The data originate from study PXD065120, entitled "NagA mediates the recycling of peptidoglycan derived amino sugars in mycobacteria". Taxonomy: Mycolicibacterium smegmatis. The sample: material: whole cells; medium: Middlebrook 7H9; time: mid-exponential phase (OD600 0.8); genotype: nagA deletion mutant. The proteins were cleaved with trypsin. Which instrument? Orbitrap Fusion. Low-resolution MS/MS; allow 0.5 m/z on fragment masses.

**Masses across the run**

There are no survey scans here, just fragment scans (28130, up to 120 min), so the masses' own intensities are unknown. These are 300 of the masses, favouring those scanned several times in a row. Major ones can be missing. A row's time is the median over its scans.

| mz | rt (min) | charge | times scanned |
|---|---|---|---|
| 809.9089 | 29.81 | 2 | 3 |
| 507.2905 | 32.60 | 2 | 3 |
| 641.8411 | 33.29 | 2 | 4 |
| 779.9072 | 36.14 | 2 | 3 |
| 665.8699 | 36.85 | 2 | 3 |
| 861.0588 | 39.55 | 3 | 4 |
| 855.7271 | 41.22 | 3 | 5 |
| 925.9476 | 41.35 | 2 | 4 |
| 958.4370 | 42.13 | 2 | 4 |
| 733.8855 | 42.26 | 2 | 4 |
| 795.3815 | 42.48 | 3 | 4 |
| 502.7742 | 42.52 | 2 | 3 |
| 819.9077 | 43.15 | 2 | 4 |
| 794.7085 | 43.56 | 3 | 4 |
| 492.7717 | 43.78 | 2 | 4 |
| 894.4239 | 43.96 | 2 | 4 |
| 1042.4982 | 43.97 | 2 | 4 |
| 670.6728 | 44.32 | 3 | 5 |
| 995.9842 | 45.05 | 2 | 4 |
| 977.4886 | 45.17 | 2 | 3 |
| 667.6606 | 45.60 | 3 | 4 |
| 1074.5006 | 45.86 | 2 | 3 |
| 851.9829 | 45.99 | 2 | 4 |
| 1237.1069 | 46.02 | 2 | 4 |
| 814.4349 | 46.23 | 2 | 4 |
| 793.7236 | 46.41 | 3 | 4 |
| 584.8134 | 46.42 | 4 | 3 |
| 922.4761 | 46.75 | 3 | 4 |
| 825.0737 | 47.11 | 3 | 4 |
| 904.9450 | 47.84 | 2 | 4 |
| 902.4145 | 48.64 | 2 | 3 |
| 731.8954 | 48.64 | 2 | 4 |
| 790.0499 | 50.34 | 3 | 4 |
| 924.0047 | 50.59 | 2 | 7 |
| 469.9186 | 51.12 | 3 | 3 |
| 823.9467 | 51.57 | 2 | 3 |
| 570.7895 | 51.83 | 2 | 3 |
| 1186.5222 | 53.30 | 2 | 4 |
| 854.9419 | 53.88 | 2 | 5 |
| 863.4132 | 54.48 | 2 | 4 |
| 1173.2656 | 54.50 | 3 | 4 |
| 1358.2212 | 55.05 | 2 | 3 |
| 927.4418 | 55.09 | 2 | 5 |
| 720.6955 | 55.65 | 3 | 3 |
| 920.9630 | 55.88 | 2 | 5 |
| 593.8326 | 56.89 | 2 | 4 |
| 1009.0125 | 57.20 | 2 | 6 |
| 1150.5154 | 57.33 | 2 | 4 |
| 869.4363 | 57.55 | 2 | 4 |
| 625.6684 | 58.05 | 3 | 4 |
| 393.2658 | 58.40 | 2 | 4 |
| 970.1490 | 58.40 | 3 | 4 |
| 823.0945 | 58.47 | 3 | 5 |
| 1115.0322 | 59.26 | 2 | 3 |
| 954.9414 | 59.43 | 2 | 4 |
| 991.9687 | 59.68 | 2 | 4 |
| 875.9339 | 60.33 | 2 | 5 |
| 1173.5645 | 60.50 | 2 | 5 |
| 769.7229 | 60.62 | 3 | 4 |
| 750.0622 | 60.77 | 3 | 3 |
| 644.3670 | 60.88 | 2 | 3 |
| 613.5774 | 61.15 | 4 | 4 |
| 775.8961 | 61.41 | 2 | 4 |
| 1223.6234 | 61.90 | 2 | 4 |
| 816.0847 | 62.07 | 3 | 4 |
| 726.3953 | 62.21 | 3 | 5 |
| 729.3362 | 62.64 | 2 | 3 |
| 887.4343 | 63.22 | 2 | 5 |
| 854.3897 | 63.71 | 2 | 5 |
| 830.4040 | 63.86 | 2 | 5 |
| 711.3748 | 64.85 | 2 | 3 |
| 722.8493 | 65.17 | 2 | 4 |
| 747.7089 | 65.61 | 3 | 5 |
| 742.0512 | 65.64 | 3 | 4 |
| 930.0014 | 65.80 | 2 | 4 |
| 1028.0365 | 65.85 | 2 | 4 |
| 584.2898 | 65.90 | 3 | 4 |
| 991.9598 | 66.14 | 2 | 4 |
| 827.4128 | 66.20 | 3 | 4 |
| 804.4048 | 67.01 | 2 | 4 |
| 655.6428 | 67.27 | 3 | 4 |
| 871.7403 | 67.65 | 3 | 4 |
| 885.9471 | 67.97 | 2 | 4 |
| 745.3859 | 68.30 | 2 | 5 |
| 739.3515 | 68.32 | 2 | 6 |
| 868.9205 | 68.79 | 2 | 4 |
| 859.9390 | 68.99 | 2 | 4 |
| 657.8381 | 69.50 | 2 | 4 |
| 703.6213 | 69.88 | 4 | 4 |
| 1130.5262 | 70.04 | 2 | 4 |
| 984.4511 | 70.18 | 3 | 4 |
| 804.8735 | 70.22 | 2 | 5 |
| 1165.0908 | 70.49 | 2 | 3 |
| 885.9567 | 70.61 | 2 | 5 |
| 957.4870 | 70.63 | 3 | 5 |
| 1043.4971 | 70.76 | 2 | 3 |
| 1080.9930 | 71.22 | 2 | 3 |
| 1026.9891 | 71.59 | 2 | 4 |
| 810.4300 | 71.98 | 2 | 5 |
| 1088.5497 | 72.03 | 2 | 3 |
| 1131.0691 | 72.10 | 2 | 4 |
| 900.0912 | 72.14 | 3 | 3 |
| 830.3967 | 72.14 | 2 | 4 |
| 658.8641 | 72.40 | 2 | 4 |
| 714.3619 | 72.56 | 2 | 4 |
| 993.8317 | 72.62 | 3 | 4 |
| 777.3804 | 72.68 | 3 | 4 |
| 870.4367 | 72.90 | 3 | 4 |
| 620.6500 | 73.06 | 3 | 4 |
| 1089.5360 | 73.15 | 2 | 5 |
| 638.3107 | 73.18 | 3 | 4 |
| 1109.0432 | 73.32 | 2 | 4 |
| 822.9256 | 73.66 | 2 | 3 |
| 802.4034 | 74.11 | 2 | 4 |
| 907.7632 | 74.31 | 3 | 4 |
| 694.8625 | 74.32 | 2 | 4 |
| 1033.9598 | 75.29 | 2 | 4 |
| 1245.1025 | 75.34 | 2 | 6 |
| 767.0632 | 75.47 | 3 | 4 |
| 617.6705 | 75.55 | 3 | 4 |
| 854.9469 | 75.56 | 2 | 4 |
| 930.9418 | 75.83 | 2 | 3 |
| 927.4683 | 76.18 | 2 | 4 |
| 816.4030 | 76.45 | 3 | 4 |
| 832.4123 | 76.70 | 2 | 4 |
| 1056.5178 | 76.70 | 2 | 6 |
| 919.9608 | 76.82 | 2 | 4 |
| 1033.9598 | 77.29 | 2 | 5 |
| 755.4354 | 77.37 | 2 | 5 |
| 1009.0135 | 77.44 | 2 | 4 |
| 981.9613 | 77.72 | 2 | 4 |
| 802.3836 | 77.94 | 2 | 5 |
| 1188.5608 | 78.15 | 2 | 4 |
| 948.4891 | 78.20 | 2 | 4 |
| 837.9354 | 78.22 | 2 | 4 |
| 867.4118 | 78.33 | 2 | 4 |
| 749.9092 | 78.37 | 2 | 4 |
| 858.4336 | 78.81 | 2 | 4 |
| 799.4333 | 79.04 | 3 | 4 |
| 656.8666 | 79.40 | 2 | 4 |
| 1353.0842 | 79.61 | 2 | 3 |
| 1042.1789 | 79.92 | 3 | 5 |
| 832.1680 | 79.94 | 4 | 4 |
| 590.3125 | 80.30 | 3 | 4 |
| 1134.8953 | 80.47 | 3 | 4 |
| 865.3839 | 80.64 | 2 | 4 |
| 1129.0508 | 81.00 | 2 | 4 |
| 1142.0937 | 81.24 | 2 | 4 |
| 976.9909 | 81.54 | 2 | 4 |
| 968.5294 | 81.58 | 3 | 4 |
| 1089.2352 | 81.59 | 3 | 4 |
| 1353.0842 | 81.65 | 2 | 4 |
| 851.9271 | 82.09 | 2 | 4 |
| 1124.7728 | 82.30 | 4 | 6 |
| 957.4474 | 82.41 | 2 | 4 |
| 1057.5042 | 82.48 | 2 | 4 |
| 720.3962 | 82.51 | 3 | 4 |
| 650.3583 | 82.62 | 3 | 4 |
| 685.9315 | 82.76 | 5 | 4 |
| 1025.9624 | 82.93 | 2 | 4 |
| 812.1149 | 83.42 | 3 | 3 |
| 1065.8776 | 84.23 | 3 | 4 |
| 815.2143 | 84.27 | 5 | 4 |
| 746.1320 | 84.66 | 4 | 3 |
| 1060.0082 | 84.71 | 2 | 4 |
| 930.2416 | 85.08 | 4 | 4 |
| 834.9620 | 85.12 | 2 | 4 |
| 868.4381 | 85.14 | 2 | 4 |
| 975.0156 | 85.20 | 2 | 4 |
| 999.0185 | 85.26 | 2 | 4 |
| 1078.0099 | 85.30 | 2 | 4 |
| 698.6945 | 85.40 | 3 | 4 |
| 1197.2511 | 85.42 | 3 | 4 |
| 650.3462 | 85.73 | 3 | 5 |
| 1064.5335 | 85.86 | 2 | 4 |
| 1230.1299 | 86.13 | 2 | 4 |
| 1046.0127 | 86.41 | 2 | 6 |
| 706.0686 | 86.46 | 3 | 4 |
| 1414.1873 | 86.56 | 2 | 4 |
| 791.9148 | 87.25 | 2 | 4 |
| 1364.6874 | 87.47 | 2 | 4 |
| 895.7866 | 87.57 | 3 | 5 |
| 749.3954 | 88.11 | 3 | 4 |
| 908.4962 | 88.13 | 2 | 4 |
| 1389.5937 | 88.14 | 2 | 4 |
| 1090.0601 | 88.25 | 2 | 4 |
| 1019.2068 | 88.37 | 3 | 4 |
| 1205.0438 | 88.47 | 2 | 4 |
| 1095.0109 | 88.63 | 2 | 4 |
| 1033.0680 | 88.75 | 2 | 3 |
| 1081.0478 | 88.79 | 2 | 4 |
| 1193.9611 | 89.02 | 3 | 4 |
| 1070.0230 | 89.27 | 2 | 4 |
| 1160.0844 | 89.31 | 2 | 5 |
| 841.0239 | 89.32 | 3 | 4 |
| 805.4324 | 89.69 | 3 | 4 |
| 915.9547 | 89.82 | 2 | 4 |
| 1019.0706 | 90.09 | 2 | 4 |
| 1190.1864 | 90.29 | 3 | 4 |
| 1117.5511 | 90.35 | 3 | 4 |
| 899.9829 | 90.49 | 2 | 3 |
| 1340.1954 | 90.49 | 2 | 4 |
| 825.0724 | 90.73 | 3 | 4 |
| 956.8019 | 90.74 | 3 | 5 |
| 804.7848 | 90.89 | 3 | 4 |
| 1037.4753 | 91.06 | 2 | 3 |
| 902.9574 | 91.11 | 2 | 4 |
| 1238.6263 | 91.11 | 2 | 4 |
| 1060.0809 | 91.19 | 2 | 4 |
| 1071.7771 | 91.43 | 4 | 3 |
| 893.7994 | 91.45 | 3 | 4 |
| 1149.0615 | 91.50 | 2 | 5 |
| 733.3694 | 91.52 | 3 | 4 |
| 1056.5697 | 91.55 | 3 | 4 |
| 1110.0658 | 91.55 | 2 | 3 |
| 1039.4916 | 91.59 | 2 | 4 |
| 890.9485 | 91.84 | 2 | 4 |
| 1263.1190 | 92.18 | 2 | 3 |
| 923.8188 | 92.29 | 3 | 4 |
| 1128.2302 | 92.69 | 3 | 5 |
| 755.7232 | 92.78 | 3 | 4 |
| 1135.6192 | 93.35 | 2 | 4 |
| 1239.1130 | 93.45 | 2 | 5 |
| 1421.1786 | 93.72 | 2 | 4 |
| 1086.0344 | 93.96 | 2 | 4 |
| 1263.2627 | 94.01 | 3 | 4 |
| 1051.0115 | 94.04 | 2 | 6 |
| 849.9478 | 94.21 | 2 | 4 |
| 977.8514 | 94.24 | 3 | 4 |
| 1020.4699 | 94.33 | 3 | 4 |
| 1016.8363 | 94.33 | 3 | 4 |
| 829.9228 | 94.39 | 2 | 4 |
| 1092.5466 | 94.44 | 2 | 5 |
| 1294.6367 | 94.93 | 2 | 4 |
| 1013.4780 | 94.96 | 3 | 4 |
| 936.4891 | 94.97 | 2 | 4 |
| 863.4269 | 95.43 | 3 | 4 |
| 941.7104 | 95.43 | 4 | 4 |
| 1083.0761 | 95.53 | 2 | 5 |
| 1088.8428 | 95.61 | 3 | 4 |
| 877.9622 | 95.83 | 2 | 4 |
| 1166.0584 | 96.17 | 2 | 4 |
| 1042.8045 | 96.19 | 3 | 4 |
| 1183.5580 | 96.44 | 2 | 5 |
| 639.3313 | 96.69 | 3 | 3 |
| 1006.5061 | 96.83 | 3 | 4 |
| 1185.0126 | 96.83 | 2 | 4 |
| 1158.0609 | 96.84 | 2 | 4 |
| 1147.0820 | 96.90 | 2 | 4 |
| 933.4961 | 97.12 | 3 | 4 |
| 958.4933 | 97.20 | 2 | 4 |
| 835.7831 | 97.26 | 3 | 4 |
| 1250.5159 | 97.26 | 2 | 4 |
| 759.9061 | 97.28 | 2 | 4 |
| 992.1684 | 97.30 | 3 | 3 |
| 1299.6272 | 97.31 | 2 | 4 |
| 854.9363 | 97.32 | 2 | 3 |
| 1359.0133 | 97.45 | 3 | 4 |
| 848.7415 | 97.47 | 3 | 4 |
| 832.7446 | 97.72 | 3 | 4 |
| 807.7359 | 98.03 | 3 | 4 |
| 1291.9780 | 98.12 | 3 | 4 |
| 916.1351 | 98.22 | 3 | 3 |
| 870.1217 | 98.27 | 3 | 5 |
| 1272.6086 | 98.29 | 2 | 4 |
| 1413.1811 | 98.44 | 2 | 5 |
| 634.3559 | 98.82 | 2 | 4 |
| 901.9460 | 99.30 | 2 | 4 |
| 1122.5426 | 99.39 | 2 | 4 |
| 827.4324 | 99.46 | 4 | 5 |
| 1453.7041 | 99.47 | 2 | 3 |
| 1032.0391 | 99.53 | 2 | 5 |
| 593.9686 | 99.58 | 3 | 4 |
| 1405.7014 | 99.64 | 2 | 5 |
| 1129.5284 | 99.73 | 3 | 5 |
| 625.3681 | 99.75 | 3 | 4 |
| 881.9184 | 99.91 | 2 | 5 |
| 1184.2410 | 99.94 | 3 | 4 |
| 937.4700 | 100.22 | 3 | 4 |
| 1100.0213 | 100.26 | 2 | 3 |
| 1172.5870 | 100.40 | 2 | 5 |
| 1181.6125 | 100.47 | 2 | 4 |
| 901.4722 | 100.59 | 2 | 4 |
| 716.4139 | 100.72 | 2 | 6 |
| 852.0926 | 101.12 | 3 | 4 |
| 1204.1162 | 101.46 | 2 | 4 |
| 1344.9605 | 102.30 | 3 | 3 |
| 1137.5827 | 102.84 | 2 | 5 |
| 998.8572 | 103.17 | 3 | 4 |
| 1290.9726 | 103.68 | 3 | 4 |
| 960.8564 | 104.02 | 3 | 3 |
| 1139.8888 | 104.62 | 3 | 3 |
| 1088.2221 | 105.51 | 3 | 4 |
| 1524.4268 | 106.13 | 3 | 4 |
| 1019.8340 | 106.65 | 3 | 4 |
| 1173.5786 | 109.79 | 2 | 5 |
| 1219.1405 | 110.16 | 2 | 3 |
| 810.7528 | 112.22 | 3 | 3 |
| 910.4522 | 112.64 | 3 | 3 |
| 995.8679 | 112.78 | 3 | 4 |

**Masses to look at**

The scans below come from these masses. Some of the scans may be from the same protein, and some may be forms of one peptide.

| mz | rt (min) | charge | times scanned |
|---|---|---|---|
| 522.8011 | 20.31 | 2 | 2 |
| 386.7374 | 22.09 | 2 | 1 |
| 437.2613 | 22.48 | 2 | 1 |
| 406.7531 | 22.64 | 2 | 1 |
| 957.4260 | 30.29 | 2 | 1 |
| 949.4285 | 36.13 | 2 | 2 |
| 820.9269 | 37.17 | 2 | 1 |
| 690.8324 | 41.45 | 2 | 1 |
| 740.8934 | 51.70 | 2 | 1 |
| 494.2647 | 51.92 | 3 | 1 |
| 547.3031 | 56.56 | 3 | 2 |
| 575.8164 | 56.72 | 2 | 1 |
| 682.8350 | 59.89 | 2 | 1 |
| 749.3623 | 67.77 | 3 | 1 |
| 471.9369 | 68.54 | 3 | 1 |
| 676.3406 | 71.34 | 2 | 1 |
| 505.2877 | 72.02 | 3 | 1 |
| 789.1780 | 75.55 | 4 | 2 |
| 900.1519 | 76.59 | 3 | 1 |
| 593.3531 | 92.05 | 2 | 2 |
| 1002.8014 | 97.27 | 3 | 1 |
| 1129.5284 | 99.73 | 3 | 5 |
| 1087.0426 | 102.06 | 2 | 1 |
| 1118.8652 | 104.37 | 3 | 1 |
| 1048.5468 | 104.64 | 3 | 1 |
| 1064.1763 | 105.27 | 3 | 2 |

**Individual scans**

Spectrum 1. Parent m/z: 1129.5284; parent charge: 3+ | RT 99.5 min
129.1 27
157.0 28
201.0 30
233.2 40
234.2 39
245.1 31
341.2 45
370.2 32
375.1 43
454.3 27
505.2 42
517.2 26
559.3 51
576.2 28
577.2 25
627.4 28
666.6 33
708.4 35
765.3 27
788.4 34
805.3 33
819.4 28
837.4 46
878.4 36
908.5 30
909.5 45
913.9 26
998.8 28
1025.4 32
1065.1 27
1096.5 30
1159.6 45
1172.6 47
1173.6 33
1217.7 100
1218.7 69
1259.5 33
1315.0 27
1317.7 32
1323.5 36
Proposed sequence: IDGVVHSIGFM(+15.99)PQSGM(+15.99)GINPFFDAPYEDVSK
Estimated confidence: 90%
From: Enoyl-[acyl-carrier-protein] reductase [NADH] (inhA, P42829)
Interpreted peaks: 234.2 [y2] | 837.4 [y7] | 908.5 [y8] | 1317.7 [y11] | 765.3 [y13 2+] | 708.4 [b7] | 878.4 [b9] | 1172.6 [b11] | 129.1 [y1-H2O] | 819.4 [y7-H2O] | 1315.0 [b25-H2O 2+] | 201.0 [a2] | 1173.6 [b11 M+1]

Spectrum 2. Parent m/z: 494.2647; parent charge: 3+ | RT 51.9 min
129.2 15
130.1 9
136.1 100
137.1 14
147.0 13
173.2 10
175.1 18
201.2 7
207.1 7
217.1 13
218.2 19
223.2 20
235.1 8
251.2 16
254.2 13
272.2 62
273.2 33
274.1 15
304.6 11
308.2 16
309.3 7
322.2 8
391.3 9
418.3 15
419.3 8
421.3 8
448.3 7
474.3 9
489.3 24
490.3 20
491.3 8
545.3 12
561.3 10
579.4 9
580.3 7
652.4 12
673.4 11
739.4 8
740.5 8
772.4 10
Proposed sequence: GIHISAYSYASLAK
Estimated confidence: 99%
From: Enoyl-[acyl-carrier-protein] reductase [NADH] (inhA, P42829)
Interpreted peaks: 147.0 [y1] | 218.2 [y2] | 418.3 [y4] | 489.3 [y5] | 652.4 [y6] | 739.4 [y7] | 308.2 [b3] | 421.3 [b4] | 579.4 [b6] | 201.2 [y2-NH3] | 561.3 [b6-H2O] | 136.1 [imm Y]

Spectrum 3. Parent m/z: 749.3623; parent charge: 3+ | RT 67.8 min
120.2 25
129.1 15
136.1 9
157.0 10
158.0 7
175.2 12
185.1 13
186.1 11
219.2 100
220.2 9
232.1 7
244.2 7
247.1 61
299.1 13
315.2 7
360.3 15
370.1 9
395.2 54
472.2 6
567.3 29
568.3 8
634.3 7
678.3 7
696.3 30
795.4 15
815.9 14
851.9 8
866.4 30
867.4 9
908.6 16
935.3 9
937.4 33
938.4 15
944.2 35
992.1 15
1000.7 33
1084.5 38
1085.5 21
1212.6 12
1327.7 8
Proposed sequence: FVIANASDTDKFAAVEGDYGR
Estimated confidence: 99%
From: AMP-dependent synthetase and ligase (MSMEG_5650, A0R3Z5)
Interpreted peaks: 175.2 [y1] | 232.1 [y2] | 395.2 [y3] | 567.3 [y5] | 696.3 [y6] | 795.4 [y7] | 866.4 [y8] | 937.4 [y9] | 1084.5 [y10] | 1212.6 [y11] | 1327.7 [y12] | 815.9 [y15 2+] | 908.6 [y17 2+] | 944.2 [y18 2+] | 1000.7 [y19 2+] | 247.1 [b2] | 360.3 [b3] | 157.0 [y1-H2O] | 678.3 [y6-H2O] | 219.2 [a2] | 136.1 [imm Y] | 568.3 [y5 M+1] | 867.4 [y8 M+1] | 938.4 [y9 M+1] | 1085.5 [y10 M+1]

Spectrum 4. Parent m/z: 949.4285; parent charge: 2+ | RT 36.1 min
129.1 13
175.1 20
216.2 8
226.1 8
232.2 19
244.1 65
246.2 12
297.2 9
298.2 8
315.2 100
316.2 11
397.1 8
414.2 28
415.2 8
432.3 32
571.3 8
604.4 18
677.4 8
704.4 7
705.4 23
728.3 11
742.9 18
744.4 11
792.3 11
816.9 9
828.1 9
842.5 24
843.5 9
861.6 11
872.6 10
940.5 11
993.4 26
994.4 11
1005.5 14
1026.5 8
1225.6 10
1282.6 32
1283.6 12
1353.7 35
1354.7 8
Proposed sequence: NEAVMAGGYYHTGDVASR
Estimated confidence: 99%
From: AMP-dependent synthetase and ligase (MSMEG_5650, A0R3Z5)
Interpreted peaks: 175.1 [y1] | 432.3 [y4] | 604.4 [y6] | 705.4 [y7] | 842.5 [y8] | 1005.5 [y9] | 1225.6 [y11] | 1282.6 [y12] | 1353.7 [y13] | 677.4 [y13 2+] | 742.9 [y14 2+] | 792.3 [y15 2+] | 828.1 [y16 2+] | 244.1 [b2] | 315.2 [b3] | 414.2 [b4] | 226.1 [b2-H2O] | 297.2 [b3-H2O] | 397.1 [b4-NH3] | 216.2 [a2] | 940.5 [parent-H2O 2+] | 415.2 [b4 M+1] | 843.5 [y8 M+1] | 1283.6 [y12 M+1] | 1354.7 [y13 M+1]

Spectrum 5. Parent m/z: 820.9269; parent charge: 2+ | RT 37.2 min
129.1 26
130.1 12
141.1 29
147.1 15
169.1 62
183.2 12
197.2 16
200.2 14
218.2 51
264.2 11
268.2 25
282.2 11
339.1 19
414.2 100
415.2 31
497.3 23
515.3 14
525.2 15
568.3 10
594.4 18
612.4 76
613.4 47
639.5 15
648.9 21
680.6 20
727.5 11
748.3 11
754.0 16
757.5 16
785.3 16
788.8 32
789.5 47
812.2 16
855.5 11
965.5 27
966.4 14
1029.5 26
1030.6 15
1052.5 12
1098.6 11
Proposed sequence: APLGWNM(+15.99)KDPTPVAK
Estimated confidence: 99%
From: Enoyl-[acyl-carrier-protein] reductase [NADH] (inhA, P42829)
Interpreted peaks: 147.1 [y1] | 218.2 [y2] | 414.2 [y4] | 515.3 [y5] | 612.4 [y6] | 727.5 [y7] | 855.5 [y8] | 169.1 [b2] | 282.2 [b3] | 339.1 [b4] | 525.2 [b5] | 1029.5 [b9] | 129.1 [y1-H2O] | 200.2 [y2-H2O] | 594.4 [y6-H2O] | 264.2 [b3-H2O] | 141.1 [a2] | 497.3 [a5 or y5-H2O] | 1098.6 [y10-H2O or a10] | 812.2 [parent-H2O 2+] | 415.2 [y4 M+1] | 1030.6 [b9 M+1]

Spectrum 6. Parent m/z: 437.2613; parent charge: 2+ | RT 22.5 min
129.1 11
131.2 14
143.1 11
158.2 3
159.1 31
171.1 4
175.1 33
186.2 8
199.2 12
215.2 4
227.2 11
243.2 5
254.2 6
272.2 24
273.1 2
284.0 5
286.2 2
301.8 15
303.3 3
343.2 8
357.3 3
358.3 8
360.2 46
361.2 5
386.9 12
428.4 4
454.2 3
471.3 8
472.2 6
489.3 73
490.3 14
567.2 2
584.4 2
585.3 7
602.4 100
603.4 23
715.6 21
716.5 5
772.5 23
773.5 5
Proposed sequence: TGLLEGKR
Estimated confidence: 99%
From: Enoyl-[acyl-carrier-protein] reductase [NADH] (inhA, P42829)
Interpreted peaks: 175.1 [y1] | 303.3 [y2] | 360.2 [y3] | 489.3 [y4] | 602.4 [y5] | 301.8 [y5 2+] | 715.6 [y6] | 358.3 [y6 2+] | 772.5 [y7] | 386.9 [y7 2+] | 159.1 [b2] | 272.2 [b3] | 158.2 [y1-NH3] | 286.2 [y2-NH3] | 343.2 [y3-NH3] | 471.3 [y4-H2O] | 584.4 [y5-H2O] | 585.3 [y5-NH3] | 254.2 [b3-H2O] | 131.2 [a2] | 357.3 [a4] | 428.4 [parent-H2O 2+] | 361.2 [y3 M+1] | 490.3 [y4 M+1] | 603.4 [y5 M+1] | 716.5 [y6 M+1] | 773.5 [y7 M+1]

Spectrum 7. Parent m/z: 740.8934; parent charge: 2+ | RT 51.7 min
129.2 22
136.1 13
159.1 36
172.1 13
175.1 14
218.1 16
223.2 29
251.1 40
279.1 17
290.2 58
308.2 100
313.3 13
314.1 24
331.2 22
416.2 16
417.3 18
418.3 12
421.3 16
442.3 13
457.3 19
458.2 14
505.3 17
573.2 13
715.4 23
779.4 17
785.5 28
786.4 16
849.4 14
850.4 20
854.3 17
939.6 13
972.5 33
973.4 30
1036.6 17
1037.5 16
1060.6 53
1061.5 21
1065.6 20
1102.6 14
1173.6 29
Same neutral mass as scan 2, in a different charge state and at about the same time. Shared peaks include that scan's b3, b4 and y2.
Proposed sequence: GIHISAYSYASLAK
Estimated confidence: 90%
From: Enoyl-[acyl-carrier-protein] reductase [NADH] (inhA, P42829)
Interpreted peaks: 218.1 [y2] | 331.2 [y3] | 1060.6 [y10] | 1173.6 [y11] | 308.2 [b3] | 421.3 [b4] | 313.3 [y3-H2O] | 314.1 [y3-NH3] | 290.2 [b3-H2O] | 136.1 [imm Y] | 1061.5 [y10 M+1]

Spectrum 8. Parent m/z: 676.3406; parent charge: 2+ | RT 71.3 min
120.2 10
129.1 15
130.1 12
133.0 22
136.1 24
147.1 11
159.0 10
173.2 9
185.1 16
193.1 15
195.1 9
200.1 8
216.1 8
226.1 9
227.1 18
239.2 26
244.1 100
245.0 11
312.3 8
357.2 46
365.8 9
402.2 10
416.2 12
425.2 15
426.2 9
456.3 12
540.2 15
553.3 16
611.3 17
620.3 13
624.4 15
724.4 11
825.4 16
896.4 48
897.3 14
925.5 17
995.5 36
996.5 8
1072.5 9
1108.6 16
Proposed sequence: DQLVATIADYDK
Estimated confidence: 99%
From: AMP-dependent synthetase and ligase (MSMEG_5650, A0R3Z5)
Interpreted peaks: 147.1 [y1] | 425.2 [y3] | 540.2 [y4] | 611.3 [y5] | 825.4 [y7] | 896.4 [y8] | 995.5 [y9] | 1108.6 [y10] | 244.1 [b2] | 357.2 [b3] | 456.3 [b4] | 129.1 [y1-H2O] | 226.1 [b2-H2O] | 227.1 [b2-NH3] | 1072.5 [b10-H2O] | 216.1 [a2] | 724.4 [y6 or b7-NH3] | 136.1 [imm Y] | 897.3 [y8 M+1] | 996.5 [y9 M+1]

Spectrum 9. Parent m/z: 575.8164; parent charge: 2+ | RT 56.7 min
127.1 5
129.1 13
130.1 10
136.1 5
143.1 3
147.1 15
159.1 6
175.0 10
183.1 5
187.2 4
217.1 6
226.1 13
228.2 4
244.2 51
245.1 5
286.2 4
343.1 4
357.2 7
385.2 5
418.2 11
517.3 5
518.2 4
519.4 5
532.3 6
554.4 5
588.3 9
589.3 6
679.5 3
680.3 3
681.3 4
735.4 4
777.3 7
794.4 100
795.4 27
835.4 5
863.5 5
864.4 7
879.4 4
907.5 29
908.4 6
Proposed sequence: RVEFFDLPK
Estimated confidence: 99%
From: AMP-dependent synthetase and ligase (MSMEG_5650, A0R3Z5)
Interpreted peaks: 147.1 [y1] | 244.2 [y2] | 385.2 [b3] | 532.3 [b4] | 794.4 [b6] | 907.5 [b7] | 226.1 [y2-H2O] | 777.3 [b6-NH3] | 228.2 [a2] | 879.4 [a7] | 129.1 [a1 or y1-H2O] | 795.4 [b6 M+1] | 908.4 [b7 M+1]

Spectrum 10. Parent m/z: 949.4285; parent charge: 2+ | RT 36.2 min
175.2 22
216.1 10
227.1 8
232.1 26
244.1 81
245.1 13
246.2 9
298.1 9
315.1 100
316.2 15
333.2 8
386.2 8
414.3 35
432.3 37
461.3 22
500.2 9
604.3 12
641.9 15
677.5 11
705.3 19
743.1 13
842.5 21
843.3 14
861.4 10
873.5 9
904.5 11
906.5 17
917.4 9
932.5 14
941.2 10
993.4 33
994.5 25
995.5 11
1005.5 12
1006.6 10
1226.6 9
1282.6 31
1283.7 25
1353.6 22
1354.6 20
The same precursor as scan 4 and at about the same time. Recurring here: scan 4's y6, y7, y8, y9, y12, y13, y13 2+ and y14 2+.
Proposed sequence: NEAVMAGGYYHTGDVASR
Estimated confidence: 99%
From: AMP-dependent synthetase and ligase (MSMEG_5650, A0R3Z5)
Interpreted peaks: 175.2 [y1] | 333.2 [y3] | 432.3 [y4] | 604.3 [y6] | 705.3 [y7] | 842.5 [y8] | 1005.5 [y9] | 1282.6 [y12] | 641.9 [y12 2+] | 1353.6 [y13] | 677.5 [y13 2+] | 743.1 [y14 2+] | 244.1 [b2] | 315.1 [b3] | 414.3 [b4] | 227.1 [b2-NH3] | 298.1 [b3-NH3] | 216.1 [a2] | 386.2 [a4] | 843.3 [y8 M+1] | 1283.7 [y12 M+1] | 1354.6 [y13 M+1]

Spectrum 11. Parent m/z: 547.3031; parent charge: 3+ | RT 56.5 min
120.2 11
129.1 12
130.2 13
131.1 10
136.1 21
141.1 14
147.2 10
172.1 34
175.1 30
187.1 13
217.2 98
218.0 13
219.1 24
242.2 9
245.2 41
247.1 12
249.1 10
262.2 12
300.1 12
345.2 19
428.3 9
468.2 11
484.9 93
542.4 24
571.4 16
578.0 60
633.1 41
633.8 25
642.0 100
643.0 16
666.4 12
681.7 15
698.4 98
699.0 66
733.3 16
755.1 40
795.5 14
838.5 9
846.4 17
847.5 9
Proposed sequence: MLIQADLGARPEGLR
Estimated confidence: 99%
From: AMP-dependent synthetase and ligase (MSMEG_5650, A0R3Z5)
Interpreted peaks: 175.1 [y1] | 345.2 [y3] | 571.4 [y5] | 484.9 [y9 2+] | 542.4 [y10 2+] | 578.0 [y11 2+] | 642.0 [y12 2+] | 698.4 [y13 2+] | 755.1 [y14 2+] | 245.2 [b2] | 733.3 [b14 2+] | 468.2 [b4-H2O] | 217.2 [a2] | 428.3 [y8 2+ or y12 3+]

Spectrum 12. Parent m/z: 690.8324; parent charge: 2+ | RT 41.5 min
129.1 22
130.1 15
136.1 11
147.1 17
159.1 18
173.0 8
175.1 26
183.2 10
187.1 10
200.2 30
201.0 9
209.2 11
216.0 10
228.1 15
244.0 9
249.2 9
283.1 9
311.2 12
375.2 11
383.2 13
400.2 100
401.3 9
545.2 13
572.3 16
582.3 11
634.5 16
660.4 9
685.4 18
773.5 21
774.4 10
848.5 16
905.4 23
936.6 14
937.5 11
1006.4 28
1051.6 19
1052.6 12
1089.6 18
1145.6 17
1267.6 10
Proposed sequence: NLM(+15.99)TGYLGDPQR
Estimated confidence: 99%
From: AMP-dependent synthetase and ligase (MSMEG_5650, A0R3Z5)
Interpreted peaks: 175.1 [y1] | 400.2 [y3] | 572.3 [y5] | 685.4 [y6] | 848.5 [y7] | 905.4 [y8] | 1006.4 [y9] | 228.1 [b2] | 375.2 [b3] | 383.2 [y3-NH3] | 200.2 [a2] | 136.1 [imm Y] | 401.3 [y3 M+1]

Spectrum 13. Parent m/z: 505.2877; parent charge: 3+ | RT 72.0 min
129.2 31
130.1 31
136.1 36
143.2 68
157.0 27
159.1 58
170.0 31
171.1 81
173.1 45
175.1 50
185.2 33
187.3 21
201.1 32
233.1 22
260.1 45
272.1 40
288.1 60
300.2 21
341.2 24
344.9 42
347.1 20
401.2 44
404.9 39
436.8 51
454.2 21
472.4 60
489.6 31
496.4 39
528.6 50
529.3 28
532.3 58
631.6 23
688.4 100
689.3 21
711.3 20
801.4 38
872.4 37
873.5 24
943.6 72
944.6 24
Proposed sequence: VATWLAALGVGKGDR
Estimated confidence: 99%
From: AMP-dependent synthetase and ligase (MSMEG_5650, A0R3Z5)
Interpreted peaks: 175.1 [y1] | 347.1 [y3] | 532.3 [y5] | 688.4 [y7] | 344.9 [y7 2+] | 801.4 [y8] | 401.2 [y8 2+] | 872.4 [y9] | 436.8 [y9 2+] | 943.6 [y10] | 472.4 [y10 2+] | 529.3 [y11 2+] | 171.1 [b2] | 272.1 [b3] | 157.0 [y1-H2O] | 404.9 [b8-H2O 2+] | 143.2 [a2] | 159.1 [imm W] | 689.3 [y7 M+1] | 873.5 [y9 M+1] | 944.6 [y10 M+1]

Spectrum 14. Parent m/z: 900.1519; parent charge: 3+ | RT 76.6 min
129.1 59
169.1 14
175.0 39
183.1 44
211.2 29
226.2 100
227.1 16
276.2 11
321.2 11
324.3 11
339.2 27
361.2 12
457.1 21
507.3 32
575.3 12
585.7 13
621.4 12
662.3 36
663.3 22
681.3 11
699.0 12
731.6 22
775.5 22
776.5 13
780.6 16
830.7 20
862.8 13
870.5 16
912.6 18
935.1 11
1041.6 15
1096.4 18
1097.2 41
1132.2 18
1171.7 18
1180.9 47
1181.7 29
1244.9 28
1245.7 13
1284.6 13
Proposed sequence: LPKPAPLLELDVQNEEHLSTLADR
Estimated confidence: 99%
From: Enoyl-[acyl-carrier-protein] reductase [NADH] (inhA, P42829)
Interpreted peaks: 175.0 [y1] | 361.2 [y3] | 575.3 [y5] | 662.3 [y6] | 775.5 [y7] | 912.6 [y8] | 1041.6 [y9] | 1284.6 [y11] | 870.5 [y15 2+] | 935.1 [y16 2+] | 1096.4 [y19 2+] | 731.6 [y19 3+] | 1132.2 [y20 2+] | 1180.9 [y21 2+] | 1244.9 [y22 2+] | 862.8 [y23 3+] | 211.2 [b2] | 339.2 [b3] | 507.3 [b5] | 830.7 [b8] | 1171.7 [y21-H2O 2+] | 321.2 [b3-H2O] | 183.1 [a2] | 699.0 [b13-H2O 2+ or y18 3+] | 776.5 [y7 M+1]

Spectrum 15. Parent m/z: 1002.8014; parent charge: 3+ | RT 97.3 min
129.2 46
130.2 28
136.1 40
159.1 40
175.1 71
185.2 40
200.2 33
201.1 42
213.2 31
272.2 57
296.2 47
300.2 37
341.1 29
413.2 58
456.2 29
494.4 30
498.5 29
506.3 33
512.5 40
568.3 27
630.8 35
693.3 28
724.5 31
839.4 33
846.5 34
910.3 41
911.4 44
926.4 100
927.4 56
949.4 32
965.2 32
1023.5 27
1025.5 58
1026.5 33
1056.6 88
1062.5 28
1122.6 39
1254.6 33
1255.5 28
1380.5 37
Proposed sequence: GNDRPALWIVEEDGAETQVSFADMAER
Estimated confidence: 90%
From: AMP-dependent synthetase and ligase (MSMEG_5650, A0R3Z5)
Interpreted peaks: 175.1 [y1] | 506.3 [y4] | 839.4 [y7] | 926.4 [y8] | 1025.5 [y9] | 1254.6 [y11] | 456.2 [b8 2+] | 1023.5 [b9] | 512.5 [b9 2+] | 1122.6 [b10] | 1380.5 [b12] | 568.3 [y10-H2O 2+] | 159.1 [imm W] | 1026.5 [y9 M+1] | 1255.5 [y11 M+1]

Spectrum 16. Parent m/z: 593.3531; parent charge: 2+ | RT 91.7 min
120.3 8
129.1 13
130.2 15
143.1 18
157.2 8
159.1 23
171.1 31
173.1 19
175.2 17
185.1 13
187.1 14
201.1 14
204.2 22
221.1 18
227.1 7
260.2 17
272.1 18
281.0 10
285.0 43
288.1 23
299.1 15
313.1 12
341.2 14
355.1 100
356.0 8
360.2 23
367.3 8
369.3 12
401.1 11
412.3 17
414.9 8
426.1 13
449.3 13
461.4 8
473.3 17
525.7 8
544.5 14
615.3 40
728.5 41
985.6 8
Against scan 13, the neutral mass is about 328.15 Da lighter. The peaks in common include that scan's b2 and b3. Shifted by that mass: scan 13's y5 to 204.2 (y2 here), y7 to 360.2 (y4 here), y8 to 473.3 (y5 here), y10 to 615.3 (y7 here).
Proposed sequence: VATWLAALGVGK
Estimated confidence: 99%
From: AMP-dependent synthetase and ligase (MSMEG_5650, A0R3Z5)
Interpreted peaks: 204.2 [y2] | 360.2 [y4] | 473.3 [y5] | 615.3 [y7] | 728.5 [y8] | 171.1 [b2] | 272.1 [b3] | 129.1 [y1-H2O] | 130.2 [y1-NH3] | 187.1 [y2-NH3] | 285.0 [y3-H2O] | 143.1 [a2] | 159.1 [imm W]

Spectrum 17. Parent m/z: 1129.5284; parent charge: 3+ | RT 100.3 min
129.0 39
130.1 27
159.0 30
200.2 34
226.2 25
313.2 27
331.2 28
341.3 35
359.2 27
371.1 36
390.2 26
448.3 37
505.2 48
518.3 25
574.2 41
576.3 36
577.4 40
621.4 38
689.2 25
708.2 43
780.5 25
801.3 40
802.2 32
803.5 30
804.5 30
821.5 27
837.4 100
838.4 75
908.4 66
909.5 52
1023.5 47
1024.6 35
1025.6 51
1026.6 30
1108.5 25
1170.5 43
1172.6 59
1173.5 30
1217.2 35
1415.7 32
Same precursor as scan 1. Shared peaks include scan 1's b11, y7 and y8.
Proposed sequence: IDGVVHSIGFM(+15.99)PQSGM(+15.99)GINPFFDAPYEDVSK
Estimated confidence: 90%
From: Enoyl-[acyl-carrier-protein] reductase [NADH] (inhA, P42829)
Interpreted peaks: 448.3 [y4] | 577.4 [y5] | 837.4 [y7] | 908.4 [y8] | 1023.5 [y9] | 1170.5 [y10] | 621.4 [b6] | 821.5 [b8] | 1025.6 [b10] | 1172.6 [b11] | 129.0 [y1-H2O] | 1024.6 [y9 M+1] | 1026.6 [b10 M+1] | 1173.5 [b11 M+1]

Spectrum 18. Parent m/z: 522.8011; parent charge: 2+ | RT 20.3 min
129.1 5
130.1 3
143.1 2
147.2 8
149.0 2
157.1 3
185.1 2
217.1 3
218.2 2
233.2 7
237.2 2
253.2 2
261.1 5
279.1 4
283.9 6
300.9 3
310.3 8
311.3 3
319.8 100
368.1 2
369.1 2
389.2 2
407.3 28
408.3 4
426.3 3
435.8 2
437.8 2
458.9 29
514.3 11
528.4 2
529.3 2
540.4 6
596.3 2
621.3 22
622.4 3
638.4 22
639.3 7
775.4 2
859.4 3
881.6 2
Proposed sequence: LRRPDPYK
Estimated confidence: 99%
From: Large ribosomal subunit protein uL6 (rplF, A0QSG4)
Interpreted peaks: 147.2 [y1] | 310.3 [y2] | 407.3 [y3] | 775.4 [y6] | 426.3 [b3] | 638.4 [b5] | 319.8 [b5 2+] | 129.1 [y1-H2O] | 389.2 [y3-H2O] | 253.2 [b2-NH3] | 621.3 [b5-NH3] | 622.4 [b5-NH3 M+1] | 639.3 [b5 M+1]

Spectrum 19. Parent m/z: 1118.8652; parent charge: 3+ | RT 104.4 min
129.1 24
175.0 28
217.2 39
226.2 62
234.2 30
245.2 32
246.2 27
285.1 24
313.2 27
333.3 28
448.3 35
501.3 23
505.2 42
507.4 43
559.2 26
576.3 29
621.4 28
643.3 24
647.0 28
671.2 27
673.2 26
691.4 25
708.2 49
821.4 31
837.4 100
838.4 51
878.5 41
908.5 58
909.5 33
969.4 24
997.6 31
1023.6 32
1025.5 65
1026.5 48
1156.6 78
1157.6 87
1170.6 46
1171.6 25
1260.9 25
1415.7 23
Against scan 1, the neutral mass is about 31.99 Da lighter. Shared peaks include that scan's b9, y2, y7 and y8.
Proposed sequence: IDGVVHSIGFMPQSGMGINPFFDAPYEDVSK
Estimated confidence: 90%
From: Enoyl-[acyl-carrier-protein] reductase [NADH] (inhA, P42829)
Interpreted peaks: 234.2 [y2] | 333.3 [y3] | 448.3 [y4] | 837.4 [y7] | 908.5 [y8] | 1023.6 [y9] | 1170.6 [y10] | 621.4 [b6] | 878.5 [b9] | 1025.5 [b10] | 1156.6 [b11] | 691.4 [b13 2+] | 129.1 [y1-H2O] | 217.2 [y2-NH3] | 1157.6 [b22-H2O 2+] | 997.6 [a10] | 821.4 [b8 or y14 2+] | 838.4 [y7 M+1] | 909.5 [y8 M+1] | 1026.5 [b10 M+1] | 1171.6 [y10 M+1]

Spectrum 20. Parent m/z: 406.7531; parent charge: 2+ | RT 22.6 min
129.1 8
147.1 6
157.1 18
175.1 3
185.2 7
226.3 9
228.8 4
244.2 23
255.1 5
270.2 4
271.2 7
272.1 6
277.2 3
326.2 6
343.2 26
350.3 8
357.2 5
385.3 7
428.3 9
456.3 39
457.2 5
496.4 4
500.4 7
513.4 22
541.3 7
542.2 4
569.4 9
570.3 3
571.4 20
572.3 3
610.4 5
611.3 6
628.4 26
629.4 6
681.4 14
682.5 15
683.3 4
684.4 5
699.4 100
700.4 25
Proposed sequence: IADRLPK
Estimated confidence: 99%
From: Enoyl-[acyl-carrier-protein] reductase [NADH] (inhA, P42829)
Interpreted peaks: 147.1 [y1] | 244.2 [y2] | 357.2 [y3] | 513.4 [y4] | 628.4 [y5] | 699.4 [y6] | 350.3 [y6 2+] | 185.2 [b2] | 456.3 [b4] | 569.4 [b5] | 129.1 [y1-H2O] | 226.3 [y2-H2O] | 496.4 [y4-NH3] | 610.4 [y5-H2O] | 611.3 [y5-NH3] | 681.4 [y6-H2O] | 682.5 [y6-NH3] | 157.1 [a2] | 428.3 [a4] | 457.2 [b4 M+1] | 570.3 [b5 M+1] | 629.4 [y5 M+1] | 683.3 [y6-NH3 M+1] | 700.4 [y6 M+1]

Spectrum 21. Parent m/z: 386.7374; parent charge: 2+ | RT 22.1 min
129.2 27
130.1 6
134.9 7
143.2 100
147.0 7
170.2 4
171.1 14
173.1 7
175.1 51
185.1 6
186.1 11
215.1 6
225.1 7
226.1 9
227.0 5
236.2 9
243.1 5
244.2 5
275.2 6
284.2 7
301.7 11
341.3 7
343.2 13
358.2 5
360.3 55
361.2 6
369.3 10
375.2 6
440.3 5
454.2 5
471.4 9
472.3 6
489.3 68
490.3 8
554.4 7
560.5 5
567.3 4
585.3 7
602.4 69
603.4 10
Against scan 6, the neutral mass is about 101.05 Da lighter. The peaks in common include scan 6's y1, y3, y4, y5, y5 2+ and y6 2+. Shifted by that mass: that scan's b3 to 171.1 (b2 here).
Proposed sequence: GLLEGKR
Estimated confidence: 99%
From: Enoyl-[acyl-carrier-protein] reductase [NADH] (inhA, P42829)
Interpreted peaks: 175.1 [y1] | 360.3 [y3] | 489.3 [y4] | 602.4 [y5] | 301.7 [y5 2+] | 358.2 [y6 2+] | 171.1 [b2] | 284.2 [b3] | 343.2 [y3-NH3] | 236.2 [y4-H2O 2+] | 585.3 [y5-NH3] | 143.2 [a2] | 361.2 [y3 M+1] | 490.3 [y4 M+1] | 603.4 [y5 M+1]

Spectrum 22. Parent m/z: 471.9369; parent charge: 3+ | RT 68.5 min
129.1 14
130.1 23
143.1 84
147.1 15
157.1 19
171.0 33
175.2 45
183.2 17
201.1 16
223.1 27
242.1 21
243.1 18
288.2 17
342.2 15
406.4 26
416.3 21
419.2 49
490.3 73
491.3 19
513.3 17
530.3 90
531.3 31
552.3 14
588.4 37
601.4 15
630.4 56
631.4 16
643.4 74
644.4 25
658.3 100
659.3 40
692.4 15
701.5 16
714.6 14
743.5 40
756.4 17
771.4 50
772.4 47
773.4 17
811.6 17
Proposed sequence: RFDAPALLNQLR
Estimated confidence: 99%
From: AMP-dependent synthetase and ligase (MSMEG_5650, A0R3Z5)
Interpreted peaks: 175.2 [y1] | 288.2 [y2] | 416.3 [y3] | 530.3 [y4] | 643.4 [y5] | 756.4 [y6] | 419.2 [b3] | 490.3 [b4] | 658.3 [b6] | 771.4 [b7] | 157.1 [y1-H2O] | 513.3 [y4-NH3] | 129.1 [a1] | 491.3 [b4 M+1] | 531.3 [y4 M+1] | 644.4 [y5 M+1] | 659.3 [b6 M+1]

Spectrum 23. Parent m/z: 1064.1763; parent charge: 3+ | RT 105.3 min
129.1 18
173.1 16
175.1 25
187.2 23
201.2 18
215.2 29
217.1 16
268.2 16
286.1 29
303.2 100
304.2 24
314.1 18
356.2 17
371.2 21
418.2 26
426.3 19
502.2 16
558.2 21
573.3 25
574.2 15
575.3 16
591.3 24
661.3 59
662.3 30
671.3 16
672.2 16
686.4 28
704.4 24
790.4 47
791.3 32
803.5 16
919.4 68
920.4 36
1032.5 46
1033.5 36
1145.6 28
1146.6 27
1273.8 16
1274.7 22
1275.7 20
Proposed sequence: TLAM(+15.99)SAIVGGALGDEAGQQMQLLEEGWDQR
Estimated confidence: 90%
From: Enoyl-[acyl-carrier-protein] reductase [NADH] (inhA, P42829)
Interpreted peaks: 175.1 [y1] | 303.2 [y2] | 418.2 [y3] | 661.3 [y5] | 790.4 [y6] | 919.4 [y7] | 1032.5 [y8] | 1145.6 [y9] | 215.2 [b2] | 286.1 [b3] | 217.1 [b4 2+] | 591.3 [b6] | 704.4 [b7] | 803.5 [b8] | 268.2 [b3-H2O] | 502.2 [b5-H2O] | 686.4 [b7-H2O] | 187.2 [a2] | 573.3 [b6-H2O or y9 2+] | 662.3 [y5 M+1] | 920.4 [y7 M+1] | 1033.5 [y8 M+1]

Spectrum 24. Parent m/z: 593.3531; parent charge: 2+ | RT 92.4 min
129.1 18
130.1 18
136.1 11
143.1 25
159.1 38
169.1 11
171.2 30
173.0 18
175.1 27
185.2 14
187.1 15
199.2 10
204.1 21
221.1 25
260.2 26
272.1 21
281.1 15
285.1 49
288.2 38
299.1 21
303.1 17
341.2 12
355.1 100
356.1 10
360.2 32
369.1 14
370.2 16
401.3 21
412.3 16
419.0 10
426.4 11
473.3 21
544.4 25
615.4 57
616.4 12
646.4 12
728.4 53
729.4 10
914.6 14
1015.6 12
The same precursor as scan 16. The peaks in common include scan 16's b2, b3, y2, y4, y5, y7 and y8.
Proposed sequence: VATWLAALGVGK
Estimated confidence: 99%
From: AMP-dependent synthetase and ligase (MSMEG_5650, A0R3Z5)
Interpreted peaks: 204.1 [y2] | 303.1 [y3] | 360.2 [y4] | 473.3 [y5] | 544.4 [y6] | 615.4 [y7] | 728.4 [y8] | 914.6 [y9] | 1015.6 [y10] | 171.2 [b2] | 272.1 [b3] | 129.1 [y1-H2O] | 130.1 [y1-NH3] | 187.1 [y2-NH3] | 285.1 [y3-H2O] | 143.1 [a2] | 159.1 [imm W] | 616.4 [y7 M+1] | 729.4 [y8 M+1]

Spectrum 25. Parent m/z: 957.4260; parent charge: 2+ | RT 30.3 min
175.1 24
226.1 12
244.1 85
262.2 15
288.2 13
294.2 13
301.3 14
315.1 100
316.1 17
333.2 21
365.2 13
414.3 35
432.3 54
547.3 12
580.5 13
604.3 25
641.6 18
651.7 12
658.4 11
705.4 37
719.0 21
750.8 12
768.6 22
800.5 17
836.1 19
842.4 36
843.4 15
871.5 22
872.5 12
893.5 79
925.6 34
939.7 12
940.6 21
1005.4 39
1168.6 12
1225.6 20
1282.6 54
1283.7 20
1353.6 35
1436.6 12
Compared with scan 4, the neutral mass is about 16.00 Da heavier. Recurring here: that scan's y4, y6, y7, y8, y9, y11, y12 and y13. Shifted by that mass, divided by the ion's charge: scan 4's y14 2+ to 750.8, y15 2+ to 800.5, y16 2+ to 836.1.
Proposed sequence: NEAVM(+15.99)AGGYYHTGDVASR
Estimated confidence: 99%
From: AMP-dependent synthetase and ligase (MSMEG_5650, A0R3Z5)
Interpreted peaks: 175.1 [y1] | 262.2 [y2] | 333.2 [y3] | 432.3 [y4] | 547.3 [y5] | 604.3 [y6] | 705.4 [y7] | 842.4 [y8] | 1005.4 [y9] | 1168.6 [y10] | 1225.6 [y11] | 1282.6 [y12] | 1353.6 [y13] | 750.8 [y14 2+] | 800.5 [y15 2+] | 836.1 [y16 2+] | 244.1 [b2] | 315.1 [b3] | 414.3 [b4] | 226.1 [b2-H2O] | 843.4 [y8 M+1] | 1283.7 [y12 M+1]

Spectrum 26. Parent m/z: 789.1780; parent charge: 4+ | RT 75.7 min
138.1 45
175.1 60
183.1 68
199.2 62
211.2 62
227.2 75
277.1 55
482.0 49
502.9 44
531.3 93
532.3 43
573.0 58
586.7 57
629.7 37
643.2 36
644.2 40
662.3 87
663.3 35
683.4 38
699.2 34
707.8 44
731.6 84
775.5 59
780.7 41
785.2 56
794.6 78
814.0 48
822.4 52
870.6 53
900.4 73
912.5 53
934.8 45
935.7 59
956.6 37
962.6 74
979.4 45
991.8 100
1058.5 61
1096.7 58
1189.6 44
Relative to scan 14, this peptide measures about 455.25 Da heavier. Recurring here: that scan's y1, y6, y7, y8, y15 2+, y19 2+ and y19 3+. Shifted by that mass: scan 14's b3 to 794.6 (b7 here), b5 to 962.6 (b9 here).
Proposed sequence: IADRLPKPAPLLELDVQNEEHLSTLADR
Estimated confidence: 99%
From: Enoyl-[acyl-carrier-protein] reductase [NADH] (inhA, P42829)
Interpreted peaks: 175.1 [y1] | 662.3 [y6] | 775.5 [y7] | 912.5 [y8] | 814.0 [y14 2+] | 870.6 [y15 2+] | 991.8 [y17 2+] | 1096.7 [y19 2+] | 731.6 [y19 3+] | 900.4 [y24 3+] | 794.6 [b7] | 962.6 [b9] | 482.0 [b9 2+] | 822.4 [b15 2+] | 935.7 [b17 2+] | 663.3 [y6 M+1]

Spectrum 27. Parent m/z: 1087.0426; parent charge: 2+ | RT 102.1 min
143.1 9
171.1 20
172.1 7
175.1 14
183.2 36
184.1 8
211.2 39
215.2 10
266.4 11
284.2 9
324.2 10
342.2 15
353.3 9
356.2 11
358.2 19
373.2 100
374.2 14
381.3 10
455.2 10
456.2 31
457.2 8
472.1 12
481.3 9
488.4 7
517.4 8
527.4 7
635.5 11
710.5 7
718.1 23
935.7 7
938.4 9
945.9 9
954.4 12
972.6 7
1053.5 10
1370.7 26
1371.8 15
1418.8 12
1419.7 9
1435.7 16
Proposed sequence: AVLPIMNPGGGIVGM(+15.99)DFDPTR
Estimated confidence: 65%
Alternative assignments: AVLPIM(+15.99)NPGGGIVGMDFDPTR (prob. 35%)
Localization is not certain.
From: Enoyl-[acyl-carrier-protein] reductase [NADH] (inhA, P42829)
Interpreted peaks for the first candidate: 175.1 [y1] | 373.2 [y3] | 488.4 [y4] | 954.4 [y8] | 1053.5 [y9] | 718.1 [y14 2+] | 945.9 [y18 2+] | 171.1 [b2] | 284.2 [b3] | 381.3 [b4] | 356.2 [y3-NH3] | 143.1 [a2] | 353.3 [a4] | 374.2 [y3 M+1]

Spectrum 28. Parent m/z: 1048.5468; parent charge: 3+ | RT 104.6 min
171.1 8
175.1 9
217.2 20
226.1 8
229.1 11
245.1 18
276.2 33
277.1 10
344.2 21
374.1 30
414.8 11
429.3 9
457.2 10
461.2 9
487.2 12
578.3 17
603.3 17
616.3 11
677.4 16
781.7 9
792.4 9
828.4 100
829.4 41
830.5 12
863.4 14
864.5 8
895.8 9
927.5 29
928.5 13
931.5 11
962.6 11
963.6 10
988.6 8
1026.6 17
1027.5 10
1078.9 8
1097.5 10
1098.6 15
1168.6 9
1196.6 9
Proposed sequence: VSPFELESVLIEHPAVVEAAVVPQPDDTR
Estimated confidence: 90%
From: AMP-dependent synthetase and ligase (MSMEG_5650, A0R3Z5)
Interpreted peaks: 175.1 [y1] | 276.2 [y2] | 603.3 [y5] | 828.4 [y7] | 414.8 [y7 2+] | 927.5 [y8] | 1026.6 [y9] | 1097.5 [y10] | 1168.6 [y11] | 1078.9 [y20 2+] | 781.7 [y22 3+] | 374.1 [y3-NH3] | 1196.6 [b11-H2O] | 988.6 [b18 2+ or b9] | 829.4 [y7 M+1] | 928.5 [y8 M+1] | 1027.5 [y9 M+1]

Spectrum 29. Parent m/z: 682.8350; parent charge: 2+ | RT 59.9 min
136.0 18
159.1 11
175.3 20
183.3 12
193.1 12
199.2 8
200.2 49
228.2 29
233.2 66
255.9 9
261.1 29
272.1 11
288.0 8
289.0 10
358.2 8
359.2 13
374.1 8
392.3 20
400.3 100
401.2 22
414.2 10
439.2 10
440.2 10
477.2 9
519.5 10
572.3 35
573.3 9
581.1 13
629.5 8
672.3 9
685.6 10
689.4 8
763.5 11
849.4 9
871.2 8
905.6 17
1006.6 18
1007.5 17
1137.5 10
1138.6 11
Compared with scan 12, this peptide measures about 15.99 Da lighter. The peaks in common include scan 12's b2, y1, y3, y5, y6, y8 and y9. Shifted by that mass: scan 12's b3 to 359.2.
Proposed sequence: NLMTGYLGDPQR
Estimated confidence: 99%
From: AMP-dependent synthetase and ligase (MSMEG_5650, A0R3Z5)
Interpreted peaks: 175.3 [y1] | 400.3 [y3] | 572.3 [y5] | 685.6 [y6] | 905.6 [y8] | 1006.6 [y9] | 1137.5 [y10] | 228.2 [b2] | 359.2 [b3] | 200.2 [a2] | 136.0 [imm Y] | 401.2 [y3 M+1] | 573.3 [y5 M+1]

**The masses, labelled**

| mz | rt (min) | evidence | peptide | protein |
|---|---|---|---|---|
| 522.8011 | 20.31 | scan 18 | LRRPDPYK | rplF |
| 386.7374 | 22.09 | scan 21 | GLLEGKR | inhA |
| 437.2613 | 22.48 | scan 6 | TGLLEGKR | inhA |
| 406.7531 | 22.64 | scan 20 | IADRLPK | inhA |
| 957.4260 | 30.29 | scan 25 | NEAVM(+15.99)AGGYYHTGDVASR | AMP-dependent synthetase and ligase (A0R3Z5) |
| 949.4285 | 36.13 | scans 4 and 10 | NEAVMAGGYYHTGDVASR | AMP-dependent synthetase and ligase (A0R3Z5) |
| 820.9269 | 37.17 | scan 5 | APLGWNM(+15.99)KDPTPVAK | inhA |
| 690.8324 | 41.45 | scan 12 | NLM(+15.99)TGYLGDPQR | AMP-dependent synthetase and ligase (A0R3Z5) |
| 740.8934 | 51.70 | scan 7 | GIHISAYSYASLAK | inhA |
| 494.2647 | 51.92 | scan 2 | GIHISAYSYASLAK | inhA |
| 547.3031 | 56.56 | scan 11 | MLIQADLGARPEGLR | AMP-dependent synthetase and ligase (A0R3Z5) |
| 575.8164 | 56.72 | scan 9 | RVEFFDLPK | AMP-dependent synthetase and ligase (A0R3Z5) |
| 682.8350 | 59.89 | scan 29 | NLMTGYLGDPQR | AMP-dependent synthetase and ligase (A0R3Z5) |
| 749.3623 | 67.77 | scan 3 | FVIANASDTDKFAAVEGDYGR | AMP-dependent synthetase and ligase (A0R3Z5) |
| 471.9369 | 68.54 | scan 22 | RFDAPALLNQLR | AMP-dependent synthetase and ligase (A0R3Z5) |
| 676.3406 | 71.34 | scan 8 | DQLVATIADYDK | AMP-dependent synthetase and ligase (A0R3Z5) |
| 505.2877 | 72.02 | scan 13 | VATWLAALGVGKGDR | AMP-dependent synthetase and ligase (A0R3Z5) |
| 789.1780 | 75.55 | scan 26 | IADRLPKPAPLLELDVQNEEHLSTLADR | inhA |
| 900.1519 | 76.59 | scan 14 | LPKPAPLLELDVQNEEHLSTLADR | inhA |
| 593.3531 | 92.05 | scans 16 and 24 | VATWLAALGVGK | AMP-dependent synthetase and ligase (A0R3Z5) |
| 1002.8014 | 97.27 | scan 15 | GNDRPALWIVEEDGAETQVSFADMAER | AMP-dependent synthetase and ligase (A0R3Z5) |
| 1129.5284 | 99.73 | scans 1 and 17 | IDGVVHSIGFM(+15.99)PQSGM(+15.99)GINPFFDAPYEDVSK | inhA |
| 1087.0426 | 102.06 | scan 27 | AVLPIMNPGGGIVGM(+15.99)DFDPTR (site uncertain) | inhA |
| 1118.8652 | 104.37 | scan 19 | IDGVVHSIGFMPQSGMGINPFFDAPYEDVSK | inhA |
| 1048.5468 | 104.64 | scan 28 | VSPFELESVLIEHPAVVEAAVVPQPDDTR | AMP-dependent synthetase and ligase (A0R3Z5) |
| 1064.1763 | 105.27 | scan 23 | TLAM(+15.99)SAIVGGALGDEAGQQMQLLEEGWDQR | inhA |

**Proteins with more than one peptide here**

- Scans 1, 2, 5, 6, 7, 14, 17, 19, 20, 21, 23, 26 and 27: 10 peptides of Enoyl-[acyl-carrier-protein] reductase [NADH] (inhA, P42829). These scans cover residues 2-9, 50-77, 88-153 and 196-240 of its 269 residues.
- Scans 3, 4, 8, 9, 10, 11, 12, 13, 15, 16, 22, 24, 25, 28 and 29: 11 peptides of AMP-dependent synthetase and ligase (MSMEG_5650, A0R3Z5). These scans cover residues 13-24, 51-77, 81-95, 143-163, 271-282, 298-312, 398-427, 450-478 and 518-526 of its 562 residues.